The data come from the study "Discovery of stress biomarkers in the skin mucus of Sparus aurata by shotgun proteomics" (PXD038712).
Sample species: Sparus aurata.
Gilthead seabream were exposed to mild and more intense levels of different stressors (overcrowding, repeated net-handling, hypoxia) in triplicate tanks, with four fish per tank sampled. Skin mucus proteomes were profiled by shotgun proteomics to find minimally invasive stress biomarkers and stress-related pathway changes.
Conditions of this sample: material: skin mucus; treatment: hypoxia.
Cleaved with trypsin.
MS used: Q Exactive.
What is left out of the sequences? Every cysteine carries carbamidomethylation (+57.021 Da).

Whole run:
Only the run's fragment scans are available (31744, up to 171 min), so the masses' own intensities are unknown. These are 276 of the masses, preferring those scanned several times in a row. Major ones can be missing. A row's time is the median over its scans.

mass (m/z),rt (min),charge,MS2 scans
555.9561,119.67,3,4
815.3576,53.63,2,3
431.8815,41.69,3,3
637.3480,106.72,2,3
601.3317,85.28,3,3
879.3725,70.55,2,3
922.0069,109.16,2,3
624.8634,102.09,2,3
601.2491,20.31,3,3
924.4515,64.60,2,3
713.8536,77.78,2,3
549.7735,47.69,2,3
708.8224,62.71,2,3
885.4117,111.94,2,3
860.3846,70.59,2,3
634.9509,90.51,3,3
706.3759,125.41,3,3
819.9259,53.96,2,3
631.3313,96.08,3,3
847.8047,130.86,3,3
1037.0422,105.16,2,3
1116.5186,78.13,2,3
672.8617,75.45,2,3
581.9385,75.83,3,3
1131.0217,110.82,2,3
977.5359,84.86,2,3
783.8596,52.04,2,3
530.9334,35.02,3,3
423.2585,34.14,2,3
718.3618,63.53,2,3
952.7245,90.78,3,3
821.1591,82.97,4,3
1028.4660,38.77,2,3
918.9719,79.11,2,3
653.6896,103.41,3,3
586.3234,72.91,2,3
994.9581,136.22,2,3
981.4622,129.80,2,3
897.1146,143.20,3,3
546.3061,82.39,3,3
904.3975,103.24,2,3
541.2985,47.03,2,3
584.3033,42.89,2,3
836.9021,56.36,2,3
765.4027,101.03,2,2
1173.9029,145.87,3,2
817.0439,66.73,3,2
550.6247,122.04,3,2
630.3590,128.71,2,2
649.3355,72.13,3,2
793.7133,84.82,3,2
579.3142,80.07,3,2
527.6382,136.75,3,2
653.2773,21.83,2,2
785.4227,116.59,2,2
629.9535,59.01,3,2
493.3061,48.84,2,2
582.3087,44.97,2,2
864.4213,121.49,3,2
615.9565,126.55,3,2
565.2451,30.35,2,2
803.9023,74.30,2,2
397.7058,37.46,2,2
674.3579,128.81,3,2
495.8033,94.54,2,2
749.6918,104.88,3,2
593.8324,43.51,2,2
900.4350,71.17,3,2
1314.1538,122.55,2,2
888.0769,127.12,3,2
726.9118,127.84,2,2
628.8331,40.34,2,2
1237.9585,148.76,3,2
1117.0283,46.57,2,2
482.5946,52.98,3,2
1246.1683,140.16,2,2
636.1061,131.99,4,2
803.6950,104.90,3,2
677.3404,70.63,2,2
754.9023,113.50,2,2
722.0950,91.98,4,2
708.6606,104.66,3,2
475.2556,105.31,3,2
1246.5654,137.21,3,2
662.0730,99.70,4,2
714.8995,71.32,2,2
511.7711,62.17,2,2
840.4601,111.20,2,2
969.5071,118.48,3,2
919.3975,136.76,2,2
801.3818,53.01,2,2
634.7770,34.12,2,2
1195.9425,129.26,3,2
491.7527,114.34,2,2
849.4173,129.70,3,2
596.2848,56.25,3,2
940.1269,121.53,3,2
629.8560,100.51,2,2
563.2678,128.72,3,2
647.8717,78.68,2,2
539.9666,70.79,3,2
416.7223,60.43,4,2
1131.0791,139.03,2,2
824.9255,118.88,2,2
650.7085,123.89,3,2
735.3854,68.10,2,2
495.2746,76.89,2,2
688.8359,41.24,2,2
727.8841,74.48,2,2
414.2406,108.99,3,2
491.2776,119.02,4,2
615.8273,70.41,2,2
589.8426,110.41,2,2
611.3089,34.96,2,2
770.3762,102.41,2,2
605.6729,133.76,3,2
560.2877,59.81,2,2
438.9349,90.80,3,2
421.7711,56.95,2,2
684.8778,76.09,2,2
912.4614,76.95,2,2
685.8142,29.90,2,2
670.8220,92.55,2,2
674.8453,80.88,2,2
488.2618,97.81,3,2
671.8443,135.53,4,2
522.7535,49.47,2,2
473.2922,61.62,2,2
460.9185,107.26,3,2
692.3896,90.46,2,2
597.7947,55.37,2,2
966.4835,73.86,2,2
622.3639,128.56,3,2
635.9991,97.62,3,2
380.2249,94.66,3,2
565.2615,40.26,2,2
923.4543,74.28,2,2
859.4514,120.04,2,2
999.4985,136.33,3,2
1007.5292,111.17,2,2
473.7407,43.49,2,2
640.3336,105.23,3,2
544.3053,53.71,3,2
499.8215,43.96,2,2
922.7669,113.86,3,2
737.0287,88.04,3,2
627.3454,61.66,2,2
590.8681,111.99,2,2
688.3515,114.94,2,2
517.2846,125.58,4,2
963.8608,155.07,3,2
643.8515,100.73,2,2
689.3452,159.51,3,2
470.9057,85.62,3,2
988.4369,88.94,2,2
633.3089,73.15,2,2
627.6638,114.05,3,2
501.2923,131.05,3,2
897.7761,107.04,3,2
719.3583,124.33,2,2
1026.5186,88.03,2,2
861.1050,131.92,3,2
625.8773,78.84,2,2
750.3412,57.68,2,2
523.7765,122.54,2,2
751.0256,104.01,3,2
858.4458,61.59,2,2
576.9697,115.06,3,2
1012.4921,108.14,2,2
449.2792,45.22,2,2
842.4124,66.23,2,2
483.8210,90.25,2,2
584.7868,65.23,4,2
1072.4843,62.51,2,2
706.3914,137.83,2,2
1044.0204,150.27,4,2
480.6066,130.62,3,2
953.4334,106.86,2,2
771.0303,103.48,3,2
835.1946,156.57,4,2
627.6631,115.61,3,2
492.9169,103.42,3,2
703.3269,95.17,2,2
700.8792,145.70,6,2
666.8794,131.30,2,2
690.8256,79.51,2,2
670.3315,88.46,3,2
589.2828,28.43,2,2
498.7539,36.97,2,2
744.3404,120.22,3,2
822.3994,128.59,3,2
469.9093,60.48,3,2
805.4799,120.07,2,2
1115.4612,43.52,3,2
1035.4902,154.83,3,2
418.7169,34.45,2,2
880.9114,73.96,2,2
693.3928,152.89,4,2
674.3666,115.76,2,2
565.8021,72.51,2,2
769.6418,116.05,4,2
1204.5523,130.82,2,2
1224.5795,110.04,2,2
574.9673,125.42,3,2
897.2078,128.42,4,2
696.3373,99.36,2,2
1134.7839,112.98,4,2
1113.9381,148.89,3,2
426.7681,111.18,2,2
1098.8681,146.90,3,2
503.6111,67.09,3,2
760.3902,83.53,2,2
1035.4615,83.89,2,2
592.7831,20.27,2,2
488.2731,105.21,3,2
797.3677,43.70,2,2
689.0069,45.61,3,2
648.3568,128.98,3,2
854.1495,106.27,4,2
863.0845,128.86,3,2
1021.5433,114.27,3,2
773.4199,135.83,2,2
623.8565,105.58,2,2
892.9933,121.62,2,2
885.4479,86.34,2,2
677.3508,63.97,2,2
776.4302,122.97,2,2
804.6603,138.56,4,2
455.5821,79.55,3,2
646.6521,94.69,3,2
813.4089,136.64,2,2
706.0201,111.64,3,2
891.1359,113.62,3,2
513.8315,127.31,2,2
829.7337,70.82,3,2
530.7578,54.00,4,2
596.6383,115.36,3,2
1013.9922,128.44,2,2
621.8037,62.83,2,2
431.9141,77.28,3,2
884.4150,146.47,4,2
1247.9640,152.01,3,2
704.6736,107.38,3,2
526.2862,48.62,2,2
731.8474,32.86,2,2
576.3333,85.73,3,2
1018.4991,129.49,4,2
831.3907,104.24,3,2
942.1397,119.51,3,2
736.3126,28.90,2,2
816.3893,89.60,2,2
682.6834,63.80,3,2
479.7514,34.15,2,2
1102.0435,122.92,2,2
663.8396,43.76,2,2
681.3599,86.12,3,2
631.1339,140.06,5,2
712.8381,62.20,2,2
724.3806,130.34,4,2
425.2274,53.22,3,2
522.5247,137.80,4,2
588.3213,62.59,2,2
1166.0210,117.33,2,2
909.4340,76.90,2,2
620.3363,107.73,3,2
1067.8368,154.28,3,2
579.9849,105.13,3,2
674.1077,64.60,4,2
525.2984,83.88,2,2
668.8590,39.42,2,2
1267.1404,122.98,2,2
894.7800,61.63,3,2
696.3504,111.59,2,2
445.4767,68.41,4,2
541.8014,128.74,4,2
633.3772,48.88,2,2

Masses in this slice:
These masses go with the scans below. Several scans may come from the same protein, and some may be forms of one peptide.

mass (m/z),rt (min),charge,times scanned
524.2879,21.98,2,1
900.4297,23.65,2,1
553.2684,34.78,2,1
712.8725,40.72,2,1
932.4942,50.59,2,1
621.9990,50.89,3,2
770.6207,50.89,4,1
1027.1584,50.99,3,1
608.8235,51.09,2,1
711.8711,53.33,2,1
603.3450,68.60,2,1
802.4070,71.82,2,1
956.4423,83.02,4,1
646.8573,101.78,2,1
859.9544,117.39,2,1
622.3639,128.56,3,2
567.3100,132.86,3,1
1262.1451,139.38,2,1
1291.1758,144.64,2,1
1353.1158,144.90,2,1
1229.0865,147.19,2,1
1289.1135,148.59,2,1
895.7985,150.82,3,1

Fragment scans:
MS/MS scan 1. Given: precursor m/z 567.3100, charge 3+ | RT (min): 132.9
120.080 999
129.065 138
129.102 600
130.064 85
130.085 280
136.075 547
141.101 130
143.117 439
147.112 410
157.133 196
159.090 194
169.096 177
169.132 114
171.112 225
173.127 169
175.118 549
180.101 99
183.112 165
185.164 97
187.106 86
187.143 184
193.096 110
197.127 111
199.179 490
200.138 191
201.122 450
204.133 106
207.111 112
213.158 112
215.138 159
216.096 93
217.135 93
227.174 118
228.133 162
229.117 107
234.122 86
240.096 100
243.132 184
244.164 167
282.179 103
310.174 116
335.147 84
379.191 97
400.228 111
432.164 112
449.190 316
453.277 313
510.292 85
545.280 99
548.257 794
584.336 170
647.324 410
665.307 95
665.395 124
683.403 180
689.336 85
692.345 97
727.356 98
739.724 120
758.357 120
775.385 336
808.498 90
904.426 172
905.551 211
Candidate peptides:
1. QVVLSGVLEQVVNCR (99%)
Source protein: Vacuolar protein sorting-associated protein 35 (VPS35, A0A671U9A4)
Assignments: y1 (175.12) | y2 (335.15) | y3 (449.19) | y4 (548.26) | y5 (647.32) | y6 (775.39) | y7 (904.43) | b2 (228.13) | b6 (584.34) | b7 (683.40) | y3-NH3 (432.16) | y6-NH3 (758.36) | b3-NH3 (310.17) | b5-NH3 (510.29) | b7-H2O (665.40) | a2 (200.14)

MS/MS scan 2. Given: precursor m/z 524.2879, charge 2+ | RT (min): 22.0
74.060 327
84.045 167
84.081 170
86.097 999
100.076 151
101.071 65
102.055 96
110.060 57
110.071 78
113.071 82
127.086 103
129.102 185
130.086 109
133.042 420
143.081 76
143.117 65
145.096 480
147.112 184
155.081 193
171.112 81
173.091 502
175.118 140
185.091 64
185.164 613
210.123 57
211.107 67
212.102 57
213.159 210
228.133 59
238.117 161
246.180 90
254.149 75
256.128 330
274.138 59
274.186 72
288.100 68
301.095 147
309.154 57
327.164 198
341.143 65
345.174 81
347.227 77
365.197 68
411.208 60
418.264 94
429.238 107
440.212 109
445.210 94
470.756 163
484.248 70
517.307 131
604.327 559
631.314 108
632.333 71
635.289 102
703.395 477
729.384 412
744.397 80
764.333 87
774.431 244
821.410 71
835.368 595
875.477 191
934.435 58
Candidate peptides:
1. ATTAVGEATVK (99%)
Source protein: Beta/gamma crystallin 'Greek key' domain-containing protein (A0A671WJC7)
Assignments: y1 (147.11) | y2 (246.18) | y3 (347.23) | y4 (418.26) | y6 (604.33) | y7 (703.40) | y8 (774.43) | y9 (875.48) | b2 (173.09) | b3 (274.14) | b4 (345.17) | y1-H2O (129.10) | y1-NH3 (130.09) | y9-H2O++ (429.24) | b2-H2O (155.08) | b3-H2O (256.13) | b4-H2O (327.16) | a2 (145.10) | int(AVG) (228.13) | immonium T (74.06) | immonium E-H2O (84.05) | immonium K-NH3 (84.08) | immonium E (102.06)

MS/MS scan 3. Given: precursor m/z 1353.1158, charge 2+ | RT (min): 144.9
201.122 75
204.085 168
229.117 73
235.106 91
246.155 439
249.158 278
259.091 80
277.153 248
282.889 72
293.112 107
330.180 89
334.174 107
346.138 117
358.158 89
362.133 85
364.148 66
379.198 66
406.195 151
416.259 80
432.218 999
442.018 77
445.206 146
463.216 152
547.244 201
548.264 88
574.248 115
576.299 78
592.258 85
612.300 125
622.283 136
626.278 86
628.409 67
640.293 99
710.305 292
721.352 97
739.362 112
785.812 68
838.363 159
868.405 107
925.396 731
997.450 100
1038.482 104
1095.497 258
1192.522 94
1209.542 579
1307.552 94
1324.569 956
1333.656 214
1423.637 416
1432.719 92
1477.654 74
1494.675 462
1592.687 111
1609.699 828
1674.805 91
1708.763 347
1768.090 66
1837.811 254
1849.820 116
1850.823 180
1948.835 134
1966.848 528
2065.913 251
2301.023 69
Candidate peptides:
1. LYESFVEEVDAVDNGISQYDGEAR (99%)
Source protein: Myg1 exonuclease (MYG1, A0A671Y9K1)
Assignments: y2 (246.16) | y4 (432.22) | y5 (547.24) | y6 (710.31) | y7 (838.36) | y8 (925.40) | y9 (1038.48) | y10 (1095.50) | y11 (1209.54) | y12 (1324.57) | y13 (1423.64) | y14 (1494.68) | y15 (1609.70) | y16 (1708.76) | y17 (1837.81) | y18 (1966.85) | y19 (2065.91) | b2 (277.15) | b3 (406.20) | b5 (640.29) | b6 (739.36) | b7 (868.41) | b8 (997.45) | y11-NH3 (1192.52) | y12-NH3 (1307.55) | y14-NH3 (1477.65) | y18-H2O (1948.84) | b5-H2O (622.28) | b6-H2O (721.35) | b17-NH3 (1850.82) | a2 (249.16) | a5 (612.30) | int(IS) (201.12) | int(VE) (229.12) | int(SF) (235.11) | int(EE) (259.09) | int(YE) (293.11) | int(SFV) (334.17) | int(ESF-H2O) (346.14) | int(VEE) (358.16) | int(ESF) (364.15) | int(ESFV) (463.22)

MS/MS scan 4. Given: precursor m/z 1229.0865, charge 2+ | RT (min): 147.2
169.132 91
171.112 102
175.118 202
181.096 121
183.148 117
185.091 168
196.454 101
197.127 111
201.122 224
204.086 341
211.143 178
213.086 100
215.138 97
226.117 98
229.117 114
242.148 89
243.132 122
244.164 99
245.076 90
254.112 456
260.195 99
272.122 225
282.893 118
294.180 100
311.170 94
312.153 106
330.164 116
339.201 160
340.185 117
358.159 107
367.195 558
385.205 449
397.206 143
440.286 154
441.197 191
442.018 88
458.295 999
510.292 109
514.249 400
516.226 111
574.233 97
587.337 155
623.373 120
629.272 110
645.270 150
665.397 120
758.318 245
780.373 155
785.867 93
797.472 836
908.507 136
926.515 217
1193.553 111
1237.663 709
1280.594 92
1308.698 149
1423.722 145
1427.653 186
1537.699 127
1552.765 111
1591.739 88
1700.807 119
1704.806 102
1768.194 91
Candidate peptides:
1. (+42.01)-AASLEDEFEDAPDVEPLEPTLK (99%)
Source protein: Guided entry of tail-anchored proteins factor 3, ATPase (GET3, A0A671XQX3)
Assignments: y2 (260.20) | y4 (458.30) | y5 (587.34) | y7 (797.47) | y8 (926.52) | y11 (1237.66) | y12 (1308.70) | y13 (1423.72) | y14 (1552.77) | b2 (185.09) | b3 (272.12) | b4 (385.21) | b5 (514.25) | b6 (629.27) | b7 (758.32) | y4-H2O (440.29) | y8-H2O (908.51) | b3-H2O (254.11) | b4-H2O (367.20) | int(PL-CO) (183.15) | int(TL-H2O) (197.13) | int(SL) (201.12) | int(PL) (211.14) | int(PD) (213.09) | int(TL) (215.14) | int(VE) (229.12) | int(LE) (243.13) | int(ED) (245.08) | int(PDV) (312.15) | int(SLE) (330.16) | int(EPL) (340.19) | int(LED) (358.16) | int(PDVE) (441.20)

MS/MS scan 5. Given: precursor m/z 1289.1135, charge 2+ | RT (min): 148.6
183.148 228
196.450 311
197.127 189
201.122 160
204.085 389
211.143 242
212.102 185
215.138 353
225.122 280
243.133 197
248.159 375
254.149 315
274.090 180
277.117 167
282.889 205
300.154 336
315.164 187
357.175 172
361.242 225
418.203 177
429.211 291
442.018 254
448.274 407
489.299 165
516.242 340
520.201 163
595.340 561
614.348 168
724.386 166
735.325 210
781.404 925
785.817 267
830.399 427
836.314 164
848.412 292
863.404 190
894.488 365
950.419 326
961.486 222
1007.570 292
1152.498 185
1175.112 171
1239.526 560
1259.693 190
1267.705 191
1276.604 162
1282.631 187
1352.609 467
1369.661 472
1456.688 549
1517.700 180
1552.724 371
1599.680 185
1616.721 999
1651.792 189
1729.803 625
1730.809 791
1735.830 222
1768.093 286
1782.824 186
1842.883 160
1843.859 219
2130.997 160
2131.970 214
Candidate peptides:
1. ELGFSSNLLCSSCDLLGEFSLTK (99%)
Source protein: Selenoprotein F (SELENOF, A0A671XRI9)
Assignments: y2 (248.16) | y3 (361.24) | y4 (448.27) | y5 (595.34) | y6 (724.39) | y7 (781.40) | y8 (894.49) | y9 (1007.57) | y11 (1282.63) | y12 (1369.66) | y13 (1456.69) | y14 (1616.72) | y15 (1729.80) | y16 (1842.88) | y19 (2131.00) | b2 (243.13) | b3 (300.15) | b7 (735.33) | b8 (848.41) | b9 (961.49) | y14-NH3 (1599.68) | b2-H2O (225.12) | b4-H2O (429.21) | b5-H2O (516.24) | b8-H2O (830.40) | a2 (215.14) | int(SL) (201.12) | int(EF) (277.12) | int(SNL) (315.16) | y15 13C (1730.81)

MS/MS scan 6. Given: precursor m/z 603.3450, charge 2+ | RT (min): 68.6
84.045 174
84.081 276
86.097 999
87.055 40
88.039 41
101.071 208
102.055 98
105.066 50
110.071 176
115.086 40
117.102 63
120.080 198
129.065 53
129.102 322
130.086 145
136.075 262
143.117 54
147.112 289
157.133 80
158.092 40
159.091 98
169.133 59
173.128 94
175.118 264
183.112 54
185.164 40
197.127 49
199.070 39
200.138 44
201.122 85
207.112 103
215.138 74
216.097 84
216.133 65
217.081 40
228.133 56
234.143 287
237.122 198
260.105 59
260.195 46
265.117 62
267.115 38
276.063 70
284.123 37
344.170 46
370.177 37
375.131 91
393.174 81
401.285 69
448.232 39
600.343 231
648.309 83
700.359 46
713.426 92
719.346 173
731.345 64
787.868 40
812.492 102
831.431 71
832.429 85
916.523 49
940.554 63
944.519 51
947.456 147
Candidate peptides:
1. TYQVIPINTR with an M+1 precursor (90%)
Source protein: DNA-dependent protein kinase catalytic subunit (PRKDC, A0A671UDM0)
Assignments: y1 (175.12) | y5 (600.34) | y6 (713.43) | y7 (812.49) | y8 (940.55) | b2 (265.12) | b3 (393.17) | y1-NH3 (158.09) | a2 (237.12) | immonium Q-NH3 (84.05) | immonium L/I (86.10) | immonium N (87.06) | immonium Q (101.07) | immonium Y (136.08)

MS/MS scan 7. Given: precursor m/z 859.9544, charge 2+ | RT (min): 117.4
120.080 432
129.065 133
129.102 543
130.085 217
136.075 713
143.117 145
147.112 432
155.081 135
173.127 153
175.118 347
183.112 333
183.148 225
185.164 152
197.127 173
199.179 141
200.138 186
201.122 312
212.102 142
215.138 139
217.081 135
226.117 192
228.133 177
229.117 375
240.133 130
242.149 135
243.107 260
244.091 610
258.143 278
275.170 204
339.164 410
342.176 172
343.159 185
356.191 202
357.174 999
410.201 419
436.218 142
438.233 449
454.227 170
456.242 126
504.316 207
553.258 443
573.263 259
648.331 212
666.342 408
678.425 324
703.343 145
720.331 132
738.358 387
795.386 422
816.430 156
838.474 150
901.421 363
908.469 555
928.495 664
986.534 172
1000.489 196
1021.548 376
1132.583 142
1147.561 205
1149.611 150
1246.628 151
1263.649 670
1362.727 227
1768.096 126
Candidate peptides:
1. IDQVNQLLELDYQK (99%)
Source protein: COP9 signalosome complex subunit 2 (COPS2, A0A671TUL0)
Assignments: y1 (147.11) | y2 (275.17) | y3 (438.23) | y4 (553.26) | y5 (666.34) | y6 (795.39) | y7 (908.47) | y8 (1021.55) | y9 (1149.61) | y10 (1263.65) | y11 (1362.73) | b2 (229.12) | b3 (357.17) | b4 (456.24) | y1-H2O (129.10) | y1-NH3 (130.09) | y2-NH3 (258.14) | y5-H2O (648.33) | y9-NH3 (1132.58) | y10-NH3 (1246.63) | b3-H2O (339.16) | a2 (201.12) | int(QV-CO) (200.14) | int(QV) (228.13) | int(QL) (242.15) | int(NQ) (243.11) | int(DQ) (244.09) | int(QVN) (342.18) | int(DQV) (343.16) | int(NQL) (356.19) | immonium Y (136.08)

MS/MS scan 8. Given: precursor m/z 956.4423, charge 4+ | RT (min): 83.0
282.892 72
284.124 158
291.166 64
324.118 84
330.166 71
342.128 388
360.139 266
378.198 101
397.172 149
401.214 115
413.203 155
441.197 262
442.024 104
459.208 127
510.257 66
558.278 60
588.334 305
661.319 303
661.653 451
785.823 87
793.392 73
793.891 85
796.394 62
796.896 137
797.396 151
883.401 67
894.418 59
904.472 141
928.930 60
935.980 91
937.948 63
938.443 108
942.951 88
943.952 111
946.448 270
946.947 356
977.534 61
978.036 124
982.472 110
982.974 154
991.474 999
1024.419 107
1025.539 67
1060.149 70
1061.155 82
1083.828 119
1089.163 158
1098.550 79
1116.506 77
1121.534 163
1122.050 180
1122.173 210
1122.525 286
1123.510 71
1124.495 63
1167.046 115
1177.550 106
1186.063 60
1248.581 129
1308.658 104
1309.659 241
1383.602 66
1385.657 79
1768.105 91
Candidate peptides:
1. ETEVVSNDDSTFKEPYPPSDLSTGEGHNTTPLSGSK (90%)
Source protein: polynucleotide adenylyltransferase (PAPOLG, A0A671VLF1)
Assignments: y3 (291.17) | y4 (378.20) | y6 (588.33) | y9 (904.47) | y11 (1098.55) | y14 (1385.66) | y16++ (793.39) | y18++ (894.42) | y19++ (942.95) | y20++ (991.47) | y20+++ (661.32) | y22++ (1121.53) | y23++ (1186.06) | y30+++ (1060.15) | y31+++ (1089.16) | b3 (360.14) | b4 (459.21) | b5 (558.28) | y20-H2O++ (982.47) | y23-NH3++ (1177.55) | b3-H2O (342.13) | b4-H2O (441.20) | int(TEV) (330.17) | int(PPSD) (397.17) | int(PSDL) (413.20) | int(PPSDL) (510.26) | y20+++ 13C (661.65) | y16++ 13C (793.89) | y20-H2O++ 13C (982.97)

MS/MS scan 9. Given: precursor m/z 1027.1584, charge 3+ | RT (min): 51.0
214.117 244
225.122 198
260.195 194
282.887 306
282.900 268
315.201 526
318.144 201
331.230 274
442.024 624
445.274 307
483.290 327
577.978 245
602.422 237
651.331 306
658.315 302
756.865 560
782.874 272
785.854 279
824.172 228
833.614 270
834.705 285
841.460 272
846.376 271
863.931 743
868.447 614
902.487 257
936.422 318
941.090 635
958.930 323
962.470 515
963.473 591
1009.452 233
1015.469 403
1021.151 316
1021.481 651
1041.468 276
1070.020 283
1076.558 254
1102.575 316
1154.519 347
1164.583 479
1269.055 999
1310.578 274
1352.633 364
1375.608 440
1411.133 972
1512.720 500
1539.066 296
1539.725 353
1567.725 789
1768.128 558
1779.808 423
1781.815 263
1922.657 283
Candidate peptides:
1. SREPTSPIGPNSESQPDHSTSNTEVNAIK (90%)
Source protein: Beta/gamma crystallin 'Greek key' domain-containing protein (A0A671WJC7)
Assignments: y2 (260.20) | y3 (331.23) | y4 (445.27) | y10 (1076.56) | y14 (1512.72) | y14++ (756.87) | b6 (658.32) | b8 (868.45) | b13 (1352.63) | b15 (1567.73) | b17 (1779.81) | b18++ (958.93) | y22-NH3++ (1154.52) | a15 (1539.73) | p-H2O+++ (1021.15) | p-NH3+++ (1021.48)

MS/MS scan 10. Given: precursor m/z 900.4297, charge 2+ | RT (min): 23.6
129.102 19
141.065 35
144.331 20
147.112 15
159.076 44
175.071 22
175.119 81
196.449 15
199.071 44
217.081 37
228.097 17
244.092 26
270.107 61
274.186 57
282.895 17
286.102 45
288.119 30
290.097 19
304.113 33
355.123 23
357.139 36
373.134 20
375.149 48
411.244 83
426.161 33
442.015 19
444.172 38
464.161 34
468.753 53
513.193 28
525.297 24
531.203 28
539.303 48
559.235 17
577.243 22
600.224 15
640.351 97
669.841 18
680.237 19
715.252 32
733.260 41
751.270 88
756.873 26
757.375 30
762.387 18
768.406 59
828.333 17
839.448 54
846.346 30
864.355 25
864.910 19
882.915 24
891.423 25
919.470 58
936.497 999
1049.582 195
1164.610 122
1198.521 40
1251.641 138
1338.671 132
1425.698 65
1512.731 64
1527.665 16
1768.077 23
Candidate peptides:
1. ASESSSSDLPAQTQHVR (99%)
Source protein: Beta/gamma crystallin 'Greek key' domain-containing protein (A0A671WJC7)
Assignments: y1 (175.12) | y2 (274.19) | y3 (411.24) | y4 (539.30) | y5 (640.35) | y6 (768.41) | y7 (839.45) | y8 (936.50) | y8++ (468.75) | y9 (1049.58) | y9++ (525.30) | y10 (1164.61) | y11 (1251.64) | y12 (1338.67) | y12++ (669.84) | y13 (1425.70) | y14 (1512.73) | y14++ (756.87) | y16++ (864.91) | b2 (159.08) | b3 (288.12) | b4 (375.15) | b8 (751.27) | b9 (864.36) | y8-NH3 (919.47) | b2-H2O (141.07) | b3-H2O (270.11) | b4-H2O (357.14) | b5-H2O (444.17) | b6-H2O (531.20) | b8-H2O (733.26) | b9-H2O (846.35) | p-H2O++ (891.42) | int(SS) (175.07) | int(SE-H2O) (199.07) | int(SE) (217.08) | int(SES-H2O) (286.10) | int(SSD) (290.10) | int(SES) (304.11) | y14++ 13C (757.38)

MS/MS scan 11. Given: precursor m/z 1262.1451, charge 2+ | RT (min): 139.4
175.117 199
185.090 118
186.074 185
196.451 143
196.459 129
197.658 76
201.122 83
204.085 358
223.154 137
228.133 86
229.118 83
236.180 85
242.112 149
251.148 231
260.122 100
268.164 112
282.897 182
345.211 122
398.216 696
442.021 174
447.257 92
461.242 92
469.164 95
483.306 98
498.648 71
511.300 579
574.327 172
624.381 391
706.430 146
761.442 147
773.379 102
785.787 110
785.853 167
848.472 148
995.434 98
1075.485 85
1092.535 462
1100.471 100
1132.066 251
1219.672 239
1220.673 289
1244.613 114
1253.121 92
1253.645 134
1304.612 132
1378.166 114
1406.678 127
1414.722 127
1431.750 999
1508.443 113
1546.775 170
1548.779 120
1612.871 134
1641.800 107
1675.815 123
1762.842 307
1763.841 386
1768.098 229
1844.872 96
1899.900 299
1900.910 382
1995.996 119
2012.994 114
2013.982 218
Candidate peptides:
1. FIHLLHSEDPDQQYLILNTAR (90%)
Source protein: Vacuolar protein sorting-associated protein 35 (VPS35, A0A671U9A4)
Assignments: y1 (175.12) | y4 (461.24) | y5 (574.33) | y10 (1219.67) | y12 (1431.75) | y13 (1546.78) | y14 (1675.82) | y15 (1762.84) | y16 (1899.90) | y17 (2012.99) | y19++ (1132.07) | b3 (398.22) | b4 (511.30) | b5 (624.38) | b6 (761.44) | b7 (848.47) | b9 (1092.54) | b11 (1304.61) | y12-NH3 (1414.72) | a4 (483.31) | p-NH3++ (1253.65) | int(IH-CO) (223.15) | int(LN) (228.13) | int(IH) (251.15) | int(HSED) (469.16) | y10 13C (1220.67) | y15 13C (1763.84) | y16 13C (1900.91) | y17 13C (2013.98)

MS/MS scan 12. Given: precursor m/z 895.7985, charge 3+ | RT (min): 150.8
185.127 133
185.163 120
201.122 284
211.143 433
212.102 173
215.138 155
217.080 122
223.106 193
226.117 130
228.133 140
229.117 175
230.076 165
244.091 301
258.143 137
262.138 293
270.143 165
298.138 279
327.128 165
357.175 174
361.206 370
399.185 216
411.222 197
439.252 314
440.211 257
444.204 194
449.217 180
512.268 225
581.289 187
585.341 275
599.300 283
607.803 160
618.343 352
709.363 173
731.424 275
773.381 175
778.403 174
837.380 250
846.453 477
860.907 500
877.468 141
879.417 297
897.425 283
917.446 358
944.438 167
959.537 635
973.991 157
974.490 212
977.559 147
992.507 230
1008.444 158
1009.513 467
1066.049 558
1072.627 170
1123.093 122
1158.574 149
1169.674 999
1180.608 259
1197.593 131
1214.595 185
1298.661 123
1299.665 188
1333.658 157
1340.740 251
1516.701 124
Candidate peptides:
1. TPAELSPNSLFGMGNPLLDISAVVDK (99%)
Source protein: adenosine kinase (ADK, A0A671YU26)
Assignments: y2 (262.14) | y3 (361.21) | y6 (618.34) | y7 (731.42) | y8 (846.45) | y9 (959.54) | y10 (1072.63) | y11 (1169.67) | y11++ (585.34) | y13 (1340.74) | b3 (270.14) | b4 (399.19) | b5 (512.27) | b6 (599.30) | b9 (897.43) | b12 (1214.60) | b15 (1516.70) | b6-H2O (581.29) | b9-H2O (879.42) | b10-H2O (992.51) | int(LS) (201.12) | int(PL) (211.14) | int(PN) (212.10) | int(LD) (229.12) | int(SAV) (258.14) | int(PAE) (298.14) | int(PAEL) (411.22) | int(PLLD) (439.25) | int(LFGM) (449.22)

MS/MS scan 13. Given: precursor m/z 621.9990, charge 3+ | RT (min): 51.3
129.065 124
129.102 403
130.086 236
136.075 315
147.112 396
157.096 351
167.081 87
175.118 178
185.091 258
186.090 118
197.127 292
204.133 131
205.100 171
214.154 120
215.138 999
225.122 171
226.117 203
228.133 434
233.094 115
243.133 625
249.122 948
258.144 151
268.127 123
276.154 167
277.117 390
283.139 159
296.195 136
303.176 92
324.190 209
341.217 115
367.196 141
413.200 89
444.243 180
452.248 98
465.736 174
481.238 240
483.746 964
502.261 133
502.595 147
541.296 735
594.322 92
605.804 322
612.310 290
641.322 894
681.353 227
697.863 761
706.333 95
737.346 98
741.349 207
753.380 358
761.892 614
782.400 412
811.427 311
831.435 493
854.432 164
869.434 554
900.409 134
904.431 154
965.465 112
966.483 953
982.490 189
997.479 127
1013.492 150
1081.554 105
Candidate peptides:
1. ELVQIAGRPTEEPPAEK (99%)
Source protein: Protein phosphatase 1G (PPM1G, A0A671YMP4)
Assignments: y1 (147.11) | y2 (276.15) | y4 (444.24) | y5 (541.30) | y9 (997.48) | y11++ (605.80) | y12++ (641.32) | y13++ (697.86) | y14++ (761.89) | y15++ (811.43) | b2 (243.13) | y1-H2O (129.10) | y1-NH3 (130.09) | y2-H2O (258.14) | y14-NH3++ (753.38) | b2-H2O (225.12) | b3-H2O (324.19) | b4-H2O (452.25) | a2 (215.14) | int(LVQ) (341.22)

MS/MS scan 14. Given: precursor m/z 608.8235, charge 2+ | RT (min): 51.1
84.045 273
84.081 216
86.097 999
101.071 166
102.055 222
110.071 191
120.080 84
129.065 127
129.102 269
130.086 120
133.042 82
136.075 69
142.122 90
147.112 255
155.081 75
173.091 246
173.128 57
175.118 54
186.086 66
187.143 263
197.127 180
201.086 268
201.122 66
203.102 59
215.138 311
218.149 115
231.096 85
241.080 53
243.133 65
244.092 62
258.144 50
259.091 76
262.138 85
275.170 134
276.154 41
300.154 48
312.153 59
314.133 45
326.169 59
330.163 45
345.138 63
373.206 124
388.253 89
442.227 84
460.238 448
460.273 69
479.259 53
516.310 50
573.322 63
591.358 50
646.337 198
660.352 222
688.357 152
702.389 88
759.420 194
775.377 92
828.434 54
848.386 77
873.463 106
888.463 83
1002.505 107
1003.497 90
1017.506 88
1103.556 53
Candidate peptides:
1. ITENVSLPTDK (99%)
Source protein: Beta/gamma crystallin 'Greek key' domain-containing protein (A0A671WJC7)
Assignments: y1 (147.11) | y2 (262.14) | y4 (460.24) | y5 (573.32) | y6 (660.35) | y7 (759.42) | y8 (873.46) | y9 (1002.51) | y10 (1103.56) | b2 (215.14) | y1-H2O (129.10) | y1-NH3 (130.09) | y4-H2O (442.23) | b2-H2O (197.13) | b3-H2O (326.17) | a2 (187.14) | int(SL-CO) (173.13) | int(SL) (201.12) | int(TE-CO) (203.10) | int(TE) (231.10) | int(EN) (244.09) | int(PTD) (314.13) | int(TEN) (345.14) | immonium E-H2O (84.05) | immonium K-NH3 (84.08) | immonium L/I (86.10) | immonium E (102.06)

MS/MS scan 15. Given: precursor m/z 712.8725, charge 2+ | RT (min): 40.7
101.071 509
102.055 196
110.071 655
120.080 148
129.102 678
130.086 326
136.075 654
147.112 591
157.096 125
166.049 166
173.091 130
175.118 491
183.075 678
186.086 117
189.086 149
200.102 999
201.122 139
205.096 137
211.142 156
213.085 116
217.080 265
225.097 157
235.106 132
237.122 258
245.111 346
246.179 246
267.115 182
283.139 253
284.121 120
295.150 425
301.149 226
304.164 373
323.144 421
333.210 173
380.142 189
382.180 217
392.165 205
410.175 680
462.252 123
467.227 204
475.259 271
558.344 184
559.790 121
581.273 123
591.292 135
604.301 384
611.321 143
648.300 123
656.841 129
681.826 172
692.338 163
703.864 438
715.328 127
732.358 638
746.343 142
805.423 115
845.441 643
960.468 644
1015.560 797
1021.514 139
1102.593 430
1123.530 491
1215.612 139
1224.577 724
Candidate peptides:
1. AGGHSPLLTEESVK (99%)
Source protein: Beta/gamma crystallin 'Greek key' domain-containing protein (A0A671WJC7)
Assignments: y1 (147.11) | y2 (246.18) | y3 (333.21) | y4 (462.25) | y5 (591.29) | y6 (692.34) | y7 (805.42) | y9 (1015.56) | y10 (1102.59) | b3 (186.09) | b4 (323.14) | b5 (410.18) | y1-H2O (129.10) | y1-NH3 (130.09) | y11-H2O++ (611.32) | b5-H2O (392.17) | b12-H2O++ (581.27) | a2 (101.07) | a4 (295.15) | a5 (382.18) | p-H2O++ (703.86) | immonium E (102.06) | immonium H (110.07)

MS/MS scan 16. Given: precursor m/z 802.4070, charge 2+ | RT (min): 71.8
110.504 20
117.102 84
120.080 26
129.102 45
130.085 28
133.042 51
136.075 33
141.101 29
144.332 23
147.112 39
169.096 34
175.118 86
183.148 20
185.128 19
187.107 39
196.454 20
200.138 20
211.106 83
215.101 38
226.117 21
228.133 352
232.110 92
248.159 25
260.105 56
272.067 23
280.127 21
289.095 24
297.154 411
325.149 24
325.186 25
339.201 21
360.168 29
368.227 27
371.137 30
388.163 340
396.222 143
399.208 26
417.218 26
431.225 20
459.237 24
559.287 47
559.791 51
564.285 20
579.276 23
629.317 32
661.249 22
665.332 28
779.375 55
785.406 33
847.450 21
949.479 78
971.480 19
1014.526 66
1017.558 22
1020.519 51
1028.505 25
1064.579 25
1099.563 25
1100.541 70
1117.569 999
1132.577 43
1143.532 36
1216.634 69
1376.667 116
Candidate peptides:
1. VQCVPAGLNTFQNR (99%)
Source protein: Myg1 exonuclease (MYG1, A0A671Y9K1)
Assignments: y1 (175.12) | y3 (417.22) | y4 (564.29) | y5 (665.33) | y6 (779.38) | y8 (949.48) | y9 (1020.52) | y10 (1117.57) | y10++ (559.29) | y11 (1216.63) | y12 (1376.67) | b2 (228.13) | b3 (388.16) | y10-H2O (1099.56) | y10-NH3 (1100.54) | b2-NH3 (211.11) | b3-NH3 (371.14) | a2 (200.14) | a3 (360.17) | int(PA-CO) (141.10) | int(PA) (169.10) | int(PAG) (226.12) | int(CV-CO) (232.11) | int(CV) (260.11) | int(QC) (289.10) | int(VPAG) (325.19) | int(PAGL) (339.20) | immonium F (120.08) | immonium C(cam) (133.04) | y10++ 13C (559.79)
Likely interfering peptide: MAQENGWGVMVSHR/2 at m/z 801.36, with y3 (399.21) | y5 (629.32) | y7 (785.41) | y8 (971.48) | y9 (1028.51)

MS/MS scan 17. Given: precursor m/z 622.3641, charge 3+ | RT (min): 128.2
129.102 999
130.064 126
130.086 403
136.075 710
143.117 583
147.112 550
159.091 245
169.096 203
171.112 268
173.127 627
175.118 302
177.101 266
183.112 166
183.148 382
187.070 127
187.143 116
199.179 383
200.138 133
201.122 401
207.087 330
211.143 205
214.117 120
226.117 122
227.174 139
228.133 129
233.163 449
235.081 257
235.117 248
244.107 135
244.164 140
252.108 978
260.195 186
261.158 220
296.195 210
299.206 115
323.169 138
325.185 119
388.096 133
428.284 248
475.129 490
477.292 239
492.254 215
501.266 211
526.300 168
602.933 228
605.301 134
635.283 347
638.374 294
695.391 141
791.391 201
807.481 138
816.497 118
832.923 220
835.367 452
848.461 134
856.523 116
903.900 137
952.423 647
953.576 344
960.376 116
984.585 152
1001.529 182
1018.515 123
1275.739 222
Candidate peptides:
1. HNPLKPPQPPFALPAIK (90%)
Source protein: Beta/gamma crystallin 'Greek key' domain-containing protein (A0A671WJC7)
Assignments: y1 (147.11) | y2 (260.20) | y4 (428.28) | y8 (856.52) | y9 (953.58) | y9++ (477.29) | y12 (1275.74) | y12++ (638.37) | y15++ (807.48) | b2 (252.11) | y1-H2O (129.10) | y1-NH3 (130.09) | b2-NH3 (235.08) | int(PPQ) (323.17) | int(NPL) (325.19) | int(PPFAL) (526.30)

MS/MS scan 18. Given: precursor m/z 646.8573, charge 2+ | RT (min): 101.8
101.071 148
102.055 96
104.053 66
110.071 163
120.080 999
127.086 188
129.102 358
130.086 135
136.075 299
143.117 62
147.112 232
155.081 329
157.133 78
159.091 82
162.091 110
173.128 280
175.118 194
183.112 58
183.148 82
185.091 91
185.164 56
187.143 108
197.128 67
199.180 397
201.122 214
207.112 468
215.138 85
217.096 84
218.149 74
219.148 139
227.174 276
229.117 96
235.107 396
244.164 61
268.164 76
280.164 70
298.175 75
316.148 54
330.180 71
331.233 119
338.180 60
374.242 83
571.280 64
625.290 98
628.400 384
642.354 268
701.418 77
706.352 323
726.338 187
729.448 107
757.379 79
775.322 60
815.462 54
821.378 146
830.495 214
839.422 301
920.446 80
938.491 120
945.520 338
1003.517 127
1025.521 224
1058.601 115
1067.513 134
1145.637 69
Candidate peptides:
1. FSIDTTPSILAK (99%)
Source protein: Beta/gamma crystallin 'Greek key' domain-containing protein (A0A671WJC7)
Assignments: y1 (147.11) | y2 (218.15) | y3 (331.23) | y6 (628.40) | y7 (729.45) | y8 (830.50) | y9 (945.52) | y10 (1058.60) | y11 (1145.64) | b2 (235.11) | y1-H2O (129.10) | y1-NH3 (130.09) | y2-NH3 (201.12) | b2-H2O (217.10) | b3-H2O (330.18) | a2 (207.11) | int(PSI-H2O) (280.16) | int(PSI) (298.18) | int(SID) (316.15) | immonium F (120.08)

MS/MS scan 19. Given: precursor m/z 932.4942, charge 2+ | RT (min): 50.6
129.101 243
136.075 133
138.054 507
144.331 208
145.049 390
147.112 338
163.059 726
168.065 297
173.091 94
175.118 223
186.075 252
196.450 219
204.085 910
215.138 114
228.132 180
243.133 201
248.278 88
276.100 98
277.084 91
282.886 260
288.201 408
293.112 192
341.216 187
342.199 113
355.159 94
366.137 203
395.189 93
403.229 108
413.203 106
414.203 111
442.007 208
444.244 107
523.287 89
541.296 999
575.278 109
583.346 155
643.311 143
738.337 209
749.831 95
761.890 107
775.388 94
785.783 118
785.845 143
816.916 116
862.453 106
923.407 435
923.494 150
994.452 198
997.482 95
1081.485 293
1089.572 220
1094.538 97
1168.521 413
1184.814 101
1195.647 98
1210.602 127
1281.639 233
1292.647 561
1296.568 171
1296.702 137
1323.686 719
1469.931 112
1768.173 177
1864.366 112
Same neutral mass as scan 13, at another charge. Recurring here: that scan's b2, y1, y4, y5, y9 and y14++.
Candidate peptides:
1. ELVQIAGRPTEEPPAEK (98%)
Source protein: Protein phosphatase 1G (PPM1G, A0A671YMP4)
Assignments: y1 (147.11) | y4 (444.24) | y5 (541.30) | y9 (997.48) | y11 (1210.60) | y12 (1281.64) | y14++ (761.89) | b2 (243.13) | b3 (342.20) | b5 (583.35) | b12 (1323.69) | y1-H2O (129.10) | y5-H2O (523.29) | a2 (215.14) | p-H2O++ (923.49) | int(LVQ) (341.22) | int(EPPA) (395.19)
Likely interfering peptide: YEEM(+15.99)QSSAGQYGDDLR/2 at m/z 932.89, with y1 (175.12) | y2 (288.20) | b2 (293.11) | y3 (403.23) | y5 (575.28) | y6 (738.34) | y9 (994.45) | y10 (1081.49) | y11 (1168.52)

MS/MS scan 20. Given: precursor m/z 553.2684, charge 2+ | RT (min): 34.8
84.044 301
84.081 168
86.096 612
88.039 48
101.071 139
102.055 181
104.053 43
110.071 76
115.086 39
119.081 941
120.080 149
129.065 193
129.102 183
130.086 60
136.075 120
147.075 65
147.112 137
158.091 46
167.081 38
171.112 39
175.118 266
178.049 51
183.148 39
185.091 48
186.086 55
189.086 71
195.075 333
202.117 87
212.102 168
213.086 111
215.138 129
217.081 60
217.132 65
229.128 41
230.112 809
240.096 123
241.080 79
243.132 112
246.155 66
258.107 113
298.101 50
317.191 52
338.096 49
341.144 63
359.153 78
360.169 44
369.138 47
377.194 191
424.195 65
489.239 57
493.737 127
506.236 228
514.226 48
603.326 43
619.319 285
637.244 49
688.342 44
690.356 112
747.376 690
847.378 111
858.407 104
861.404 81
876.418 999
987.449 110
Candidate peptides:
1. TQEGALEMAR (99%)
Source protein: Myg1 exonuclease (MYG1, A0A671Y9K1)
Assignments: y1 (175.12) | y2 (246.16) | y3 (377.19) | y4 (506.24) | y5 (619.32) | y6 (690.36) | y7 (747.38) | y8 (876.42) | b2 (230.11) | b3 (359.15) | y1-NH3 (158.09) | y2-NH3 (229.13) | y3-NH3 (360.17) | y8-H2O (858.41) | y9-NH3 (987.45) | y9-H2O++ (493.74) | b2-H2O (212.10) | b2-NH3 (213.09) | b3-H2O (341.14) | a2 (202.12) | int(GA) (129.07) | int(LE-CO) (215.14) | int(QE-H2O) (240.10) | int(LE) (243.13) | int(QE) (258.11) | immonium E-H2O (84.04) | immonium L/I (86.10) | immonium Q (101.07) | immonium E (102.06) | immonium M (104.05)

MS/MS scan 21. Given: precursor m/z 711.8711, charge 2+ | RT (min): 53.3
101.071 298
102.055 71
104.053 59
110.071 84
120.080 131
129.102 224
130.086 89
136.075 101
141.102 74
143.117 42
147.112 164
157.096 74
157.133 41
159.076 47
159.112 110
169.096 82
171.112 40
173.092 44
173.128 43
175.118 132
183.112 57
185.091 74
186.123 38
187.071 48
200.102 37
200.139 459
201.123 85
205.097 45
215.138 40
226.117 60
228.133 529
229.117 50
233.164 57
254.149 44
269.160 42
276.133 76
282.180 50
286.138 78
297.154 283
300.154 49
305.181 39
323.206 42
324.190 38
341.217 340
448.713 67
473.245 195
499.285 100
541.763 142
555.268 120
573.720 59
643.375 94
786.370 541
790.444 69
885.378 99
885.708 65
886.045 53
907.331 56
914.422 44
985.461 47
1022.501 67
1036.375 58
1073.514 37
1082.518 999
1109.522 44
Candidate peptides:
1. NLIPAQPSEPGSGR (99%)
Source protein: Sin3A-associated protein a (SAP130, A0A671U8U1)
Assignments: y1 (175.12) | y5 (473.25) | y8 (786.37) | y9 (914.42) | y10 (985.46) | y11 (1082.52) | y11++ (541.76) | b2 (228.13) | b3 (341.22) | y9-H2O++ (448.71) | b3-H2O (323.21) | b3-NH3 (324.19) | a2 (200.14) | int(PA-CO) (141.10) | int(PS-CO) (157.10) | int(PA) (169.10) | int(PS) (185.09) | int(AQ) (200.10) | int(QP) (226.12) | int(IPA) (282.18) | int(PAQ) (297.15) | immonium Q (101.07) | immonium E (102.06)

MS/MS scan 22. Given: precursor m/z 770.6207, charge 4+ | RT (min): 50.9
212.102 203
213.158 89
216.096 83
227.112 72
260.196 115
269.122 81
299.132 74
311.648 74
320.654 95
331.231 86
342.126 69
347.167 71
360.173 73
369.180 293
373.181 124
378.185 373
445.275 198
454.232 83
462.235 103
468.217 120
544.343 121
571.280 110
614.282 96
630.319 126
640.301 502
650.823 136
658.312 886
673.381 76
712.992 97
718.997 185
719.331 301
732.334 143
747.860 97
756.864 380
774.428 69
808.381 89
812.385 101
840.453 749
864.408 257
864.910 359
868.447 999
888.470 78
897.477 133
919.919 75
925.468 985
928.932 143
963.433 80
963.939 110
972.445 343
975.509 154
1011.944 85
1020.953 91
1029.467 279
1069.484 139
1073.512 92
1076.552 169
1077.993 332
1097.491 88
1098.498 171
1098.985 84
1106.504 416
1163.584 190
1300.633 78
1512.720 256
Same neutral mass as scan 9, at another charge and at about the same time. Shared peaks include scan 9's b6, b8, y2, y3, y4, y10, y14 and y14++.
Candidate peptides:
1. SREPTSPIGPNSESQPDHSTSNTEVNAIK (99%)
Source protein: Beta/gamma crystallin 'Greek key' domain-containing protein (A0A671WJC7)
Assignments: y2 (260.20) | y3 (331.23) | y4 (445.28) | y5 (544.34) | y6 (673.38) | y7 (774.43) | y8 (888.47) | y9 (975.51) | y10 (1076.55) | y11 (1163.58) | y12 (1300.63) | y12++ (650.82) | y14 (1512.72) | y14++ (756.86) | y16++ (864.41) | y17++ (928.93) | y18++ (972.45) | y19++ (1029.47) | y20++ (1077.99) | y20+++ (719.00) | y21++ (1106.50) | b3 (373.18) | b5 (571.28) | b6 (658.31) | b7++ (378.19) | b8 (868.45) | b9 (925.47) | y14-H2O++ (747.86) | y15-NH3++ (812.39) | y17-H2O++ (919.92) | y18-H2O++ (963.43) | y18-NH3++ (963.94) | y19-NH3++ (1020.95) | y20-NH3++ (1069.48) | y21-H2O++ (1097.49) | b2-NH3 (227.11) | b6-H2O (640.30) | b6-H2O++ (320.65) | b7-H2O++ (369.18) | b9-H2O++ (454.23) | a6 (630.32) | a8 (840.45) | a9 (897.48) | int(PN) (212.10) | int(SQ) (216.10) | int(GPN) (269.12) | int(PNS) (299.13) | y20+++ 13C (719.33) | y16++ 13C (864.91)

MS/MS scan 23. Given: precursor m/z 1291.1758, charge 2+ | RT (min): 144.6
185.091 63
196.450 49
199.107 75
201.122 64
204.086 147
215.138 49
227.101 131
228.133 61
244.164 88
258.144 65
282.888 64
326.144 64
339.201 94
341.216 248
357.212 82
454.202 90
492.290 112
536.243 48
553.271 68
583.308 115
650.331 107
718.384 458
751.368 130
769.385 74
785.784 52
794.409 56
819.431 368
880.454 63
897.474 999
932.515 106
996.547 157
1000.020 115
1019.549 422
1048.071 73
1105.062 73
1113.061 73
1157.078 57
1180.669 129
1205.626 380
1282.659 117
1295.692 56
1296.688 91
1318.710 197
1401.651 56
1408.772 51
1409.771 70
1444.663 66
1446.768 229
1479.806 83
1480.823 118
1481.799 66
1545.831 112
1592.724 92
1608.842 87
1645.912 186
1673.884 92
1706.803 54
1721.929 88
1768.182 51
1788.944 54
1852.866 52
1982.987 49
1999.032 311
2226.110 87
Candidate peptides:
1. VGLSPEPNNQVQLWSITPEGFIR (99%)
Source protein: Beta/gamma crystallin 'Greek key' domain-containing protein (A0A671WJC7)
Assignments: y4 (492.29) | y6 (718.38) | y7 (819.43) | y8 (932.52) | y9 (1019.55) | y10 (1205.63) | y11 (1318.71) | y12 (1446.77) | y13 (1545.83) | y14 (1673.88) | y17 (1999.03) | y17++ (1000.02) | y19++ (1113.06) | b4 (357.21) | b6 (583.31) | b4-H2O (339.20) | p-NH3++ (1282.66) | int(SP) (185.09) | int(TP) (199.11) | int(LS) (201.12) | int(IT) (215.14) | int(PE) (227.10) | int(QV) (228.13) | int(GLS) (258.14) | int(PNN) (326.14) | int(VQL) (341.22) | int(PNNQ) (454.20) | int(PNNQV) (553.27)

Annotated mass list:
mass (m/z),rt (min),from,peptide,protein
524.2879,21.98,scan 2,ATTAVGEATVK,Beta/gamma crystallin 'Greek key' domain-containing protein (A0A671WJC7)
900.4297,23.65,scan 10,ASESSSSDLPAQTQHVR,Beta/gamma crystallin 'Greek key' domain-containing protein (A0A671WJC7)
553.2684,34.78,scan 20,TQEGALEMAR,MYG1
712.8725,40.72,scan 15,AGGHSPLLTEESVK,Beta/gamma crystallin 'Greek key' domain-containing protein (A0A671WJC7)
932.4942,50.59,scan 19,ELVQIAGRPTEEPPAEK,PPM1G
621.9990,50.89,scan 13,ELVQIAGRPTEEPPAEK,PPM1G
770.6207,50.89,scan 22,SREPTSPIGPNSESQPDHSTSNTEVNAIK,Beta/gamma crystallin 'Greek key' domain-containing protein (A0A671WJC7)
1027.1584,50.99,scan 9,SREPTSPIGPNSESQPDHSTSNTEVNAIK,Beta/gamma crystallin 'Greek key' domain-containing protein (A0A671WJC7)
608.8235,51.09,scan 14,ITENVSLPTDK,Beta/gamma crystallin 'Greek key' domain-containing protein (A0A671WJC7)
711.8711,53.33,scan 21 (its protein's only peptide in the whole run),NLIPAQPSEPGSGR,SAP130 (rests on one peptide)
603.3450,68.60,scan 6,TYQVIPINTR with an M+1 precursor,PRKDC
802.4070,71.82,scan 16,VQCVPAGLNTFQNR,MYG1
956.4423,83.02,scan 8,ETEVVSNDDSTFKEPYPPSDLSTGEGHNTTPLSGSK,PAPOLG
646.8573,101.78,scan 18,FSIDTTPSILAK,Beta/gamma crystallin 'Greek key' domain-containing protein (A0A671WJC7)
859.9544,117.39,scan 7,IDQVNQLLELDYQK,COPS2
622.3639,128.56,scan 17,HNPLKPPQPPFALPAIK,Beta/gamma crystallin 'Greek key' domain-containing protein (A0A671WJC7)
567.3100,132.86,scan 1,QVVLSGVLEQVVNCR,VPS35
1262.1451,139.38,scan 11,FIHLLHSEDPDQQYLILNTAR,VPS35
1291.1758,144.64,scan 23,VGLSPEPNNQVQLWSITPEGFIR,Beta/gamma crystallin 'Greek key' domain-containing protein (A0A671WJC7)
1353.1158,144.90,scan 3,LYESFVEEVDAVDNGISQYDGEAR,MYG1
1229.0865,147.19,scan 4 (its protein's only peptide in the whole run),(+42.01)-AASLEDEFEDAPDVEPLEPTLK,GET3 (rests on one peptide)
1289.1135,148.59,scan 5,ELGFSSNLLCSSCDLLGEFSLTK,SELENOF
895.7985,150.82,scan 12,TPAELSPNSLFGMGNPLLDISAVVDK,ADK

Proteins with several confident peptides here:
- Scans 1 and 11: 2 peptides of Vacuolar protein sorting-associated protein 35 (VPS35, A0A671U9A4). These scans cover residues 242-256 and 496-516 of its 798 residues.
- Scans 2, 9, 10, 14, 15, 17, 18, 22 and 23: 8 peptides of Beta/gamma crystallin 'Greek key' domain-containing protein (A0A671WJC7). These scans cover residues 92-120, 137-147, 233-246, 408-424, 524-534, 790-806, 829-840 and 1494-1516 of its 1578 residues.
- Scans 3, 16 and 20: 3 peptides of Myg1 exonuclease (MYG1, A0A671Y9K1). These scans cover residues 186-209, 324-337 and 375-384 of its 399 residues.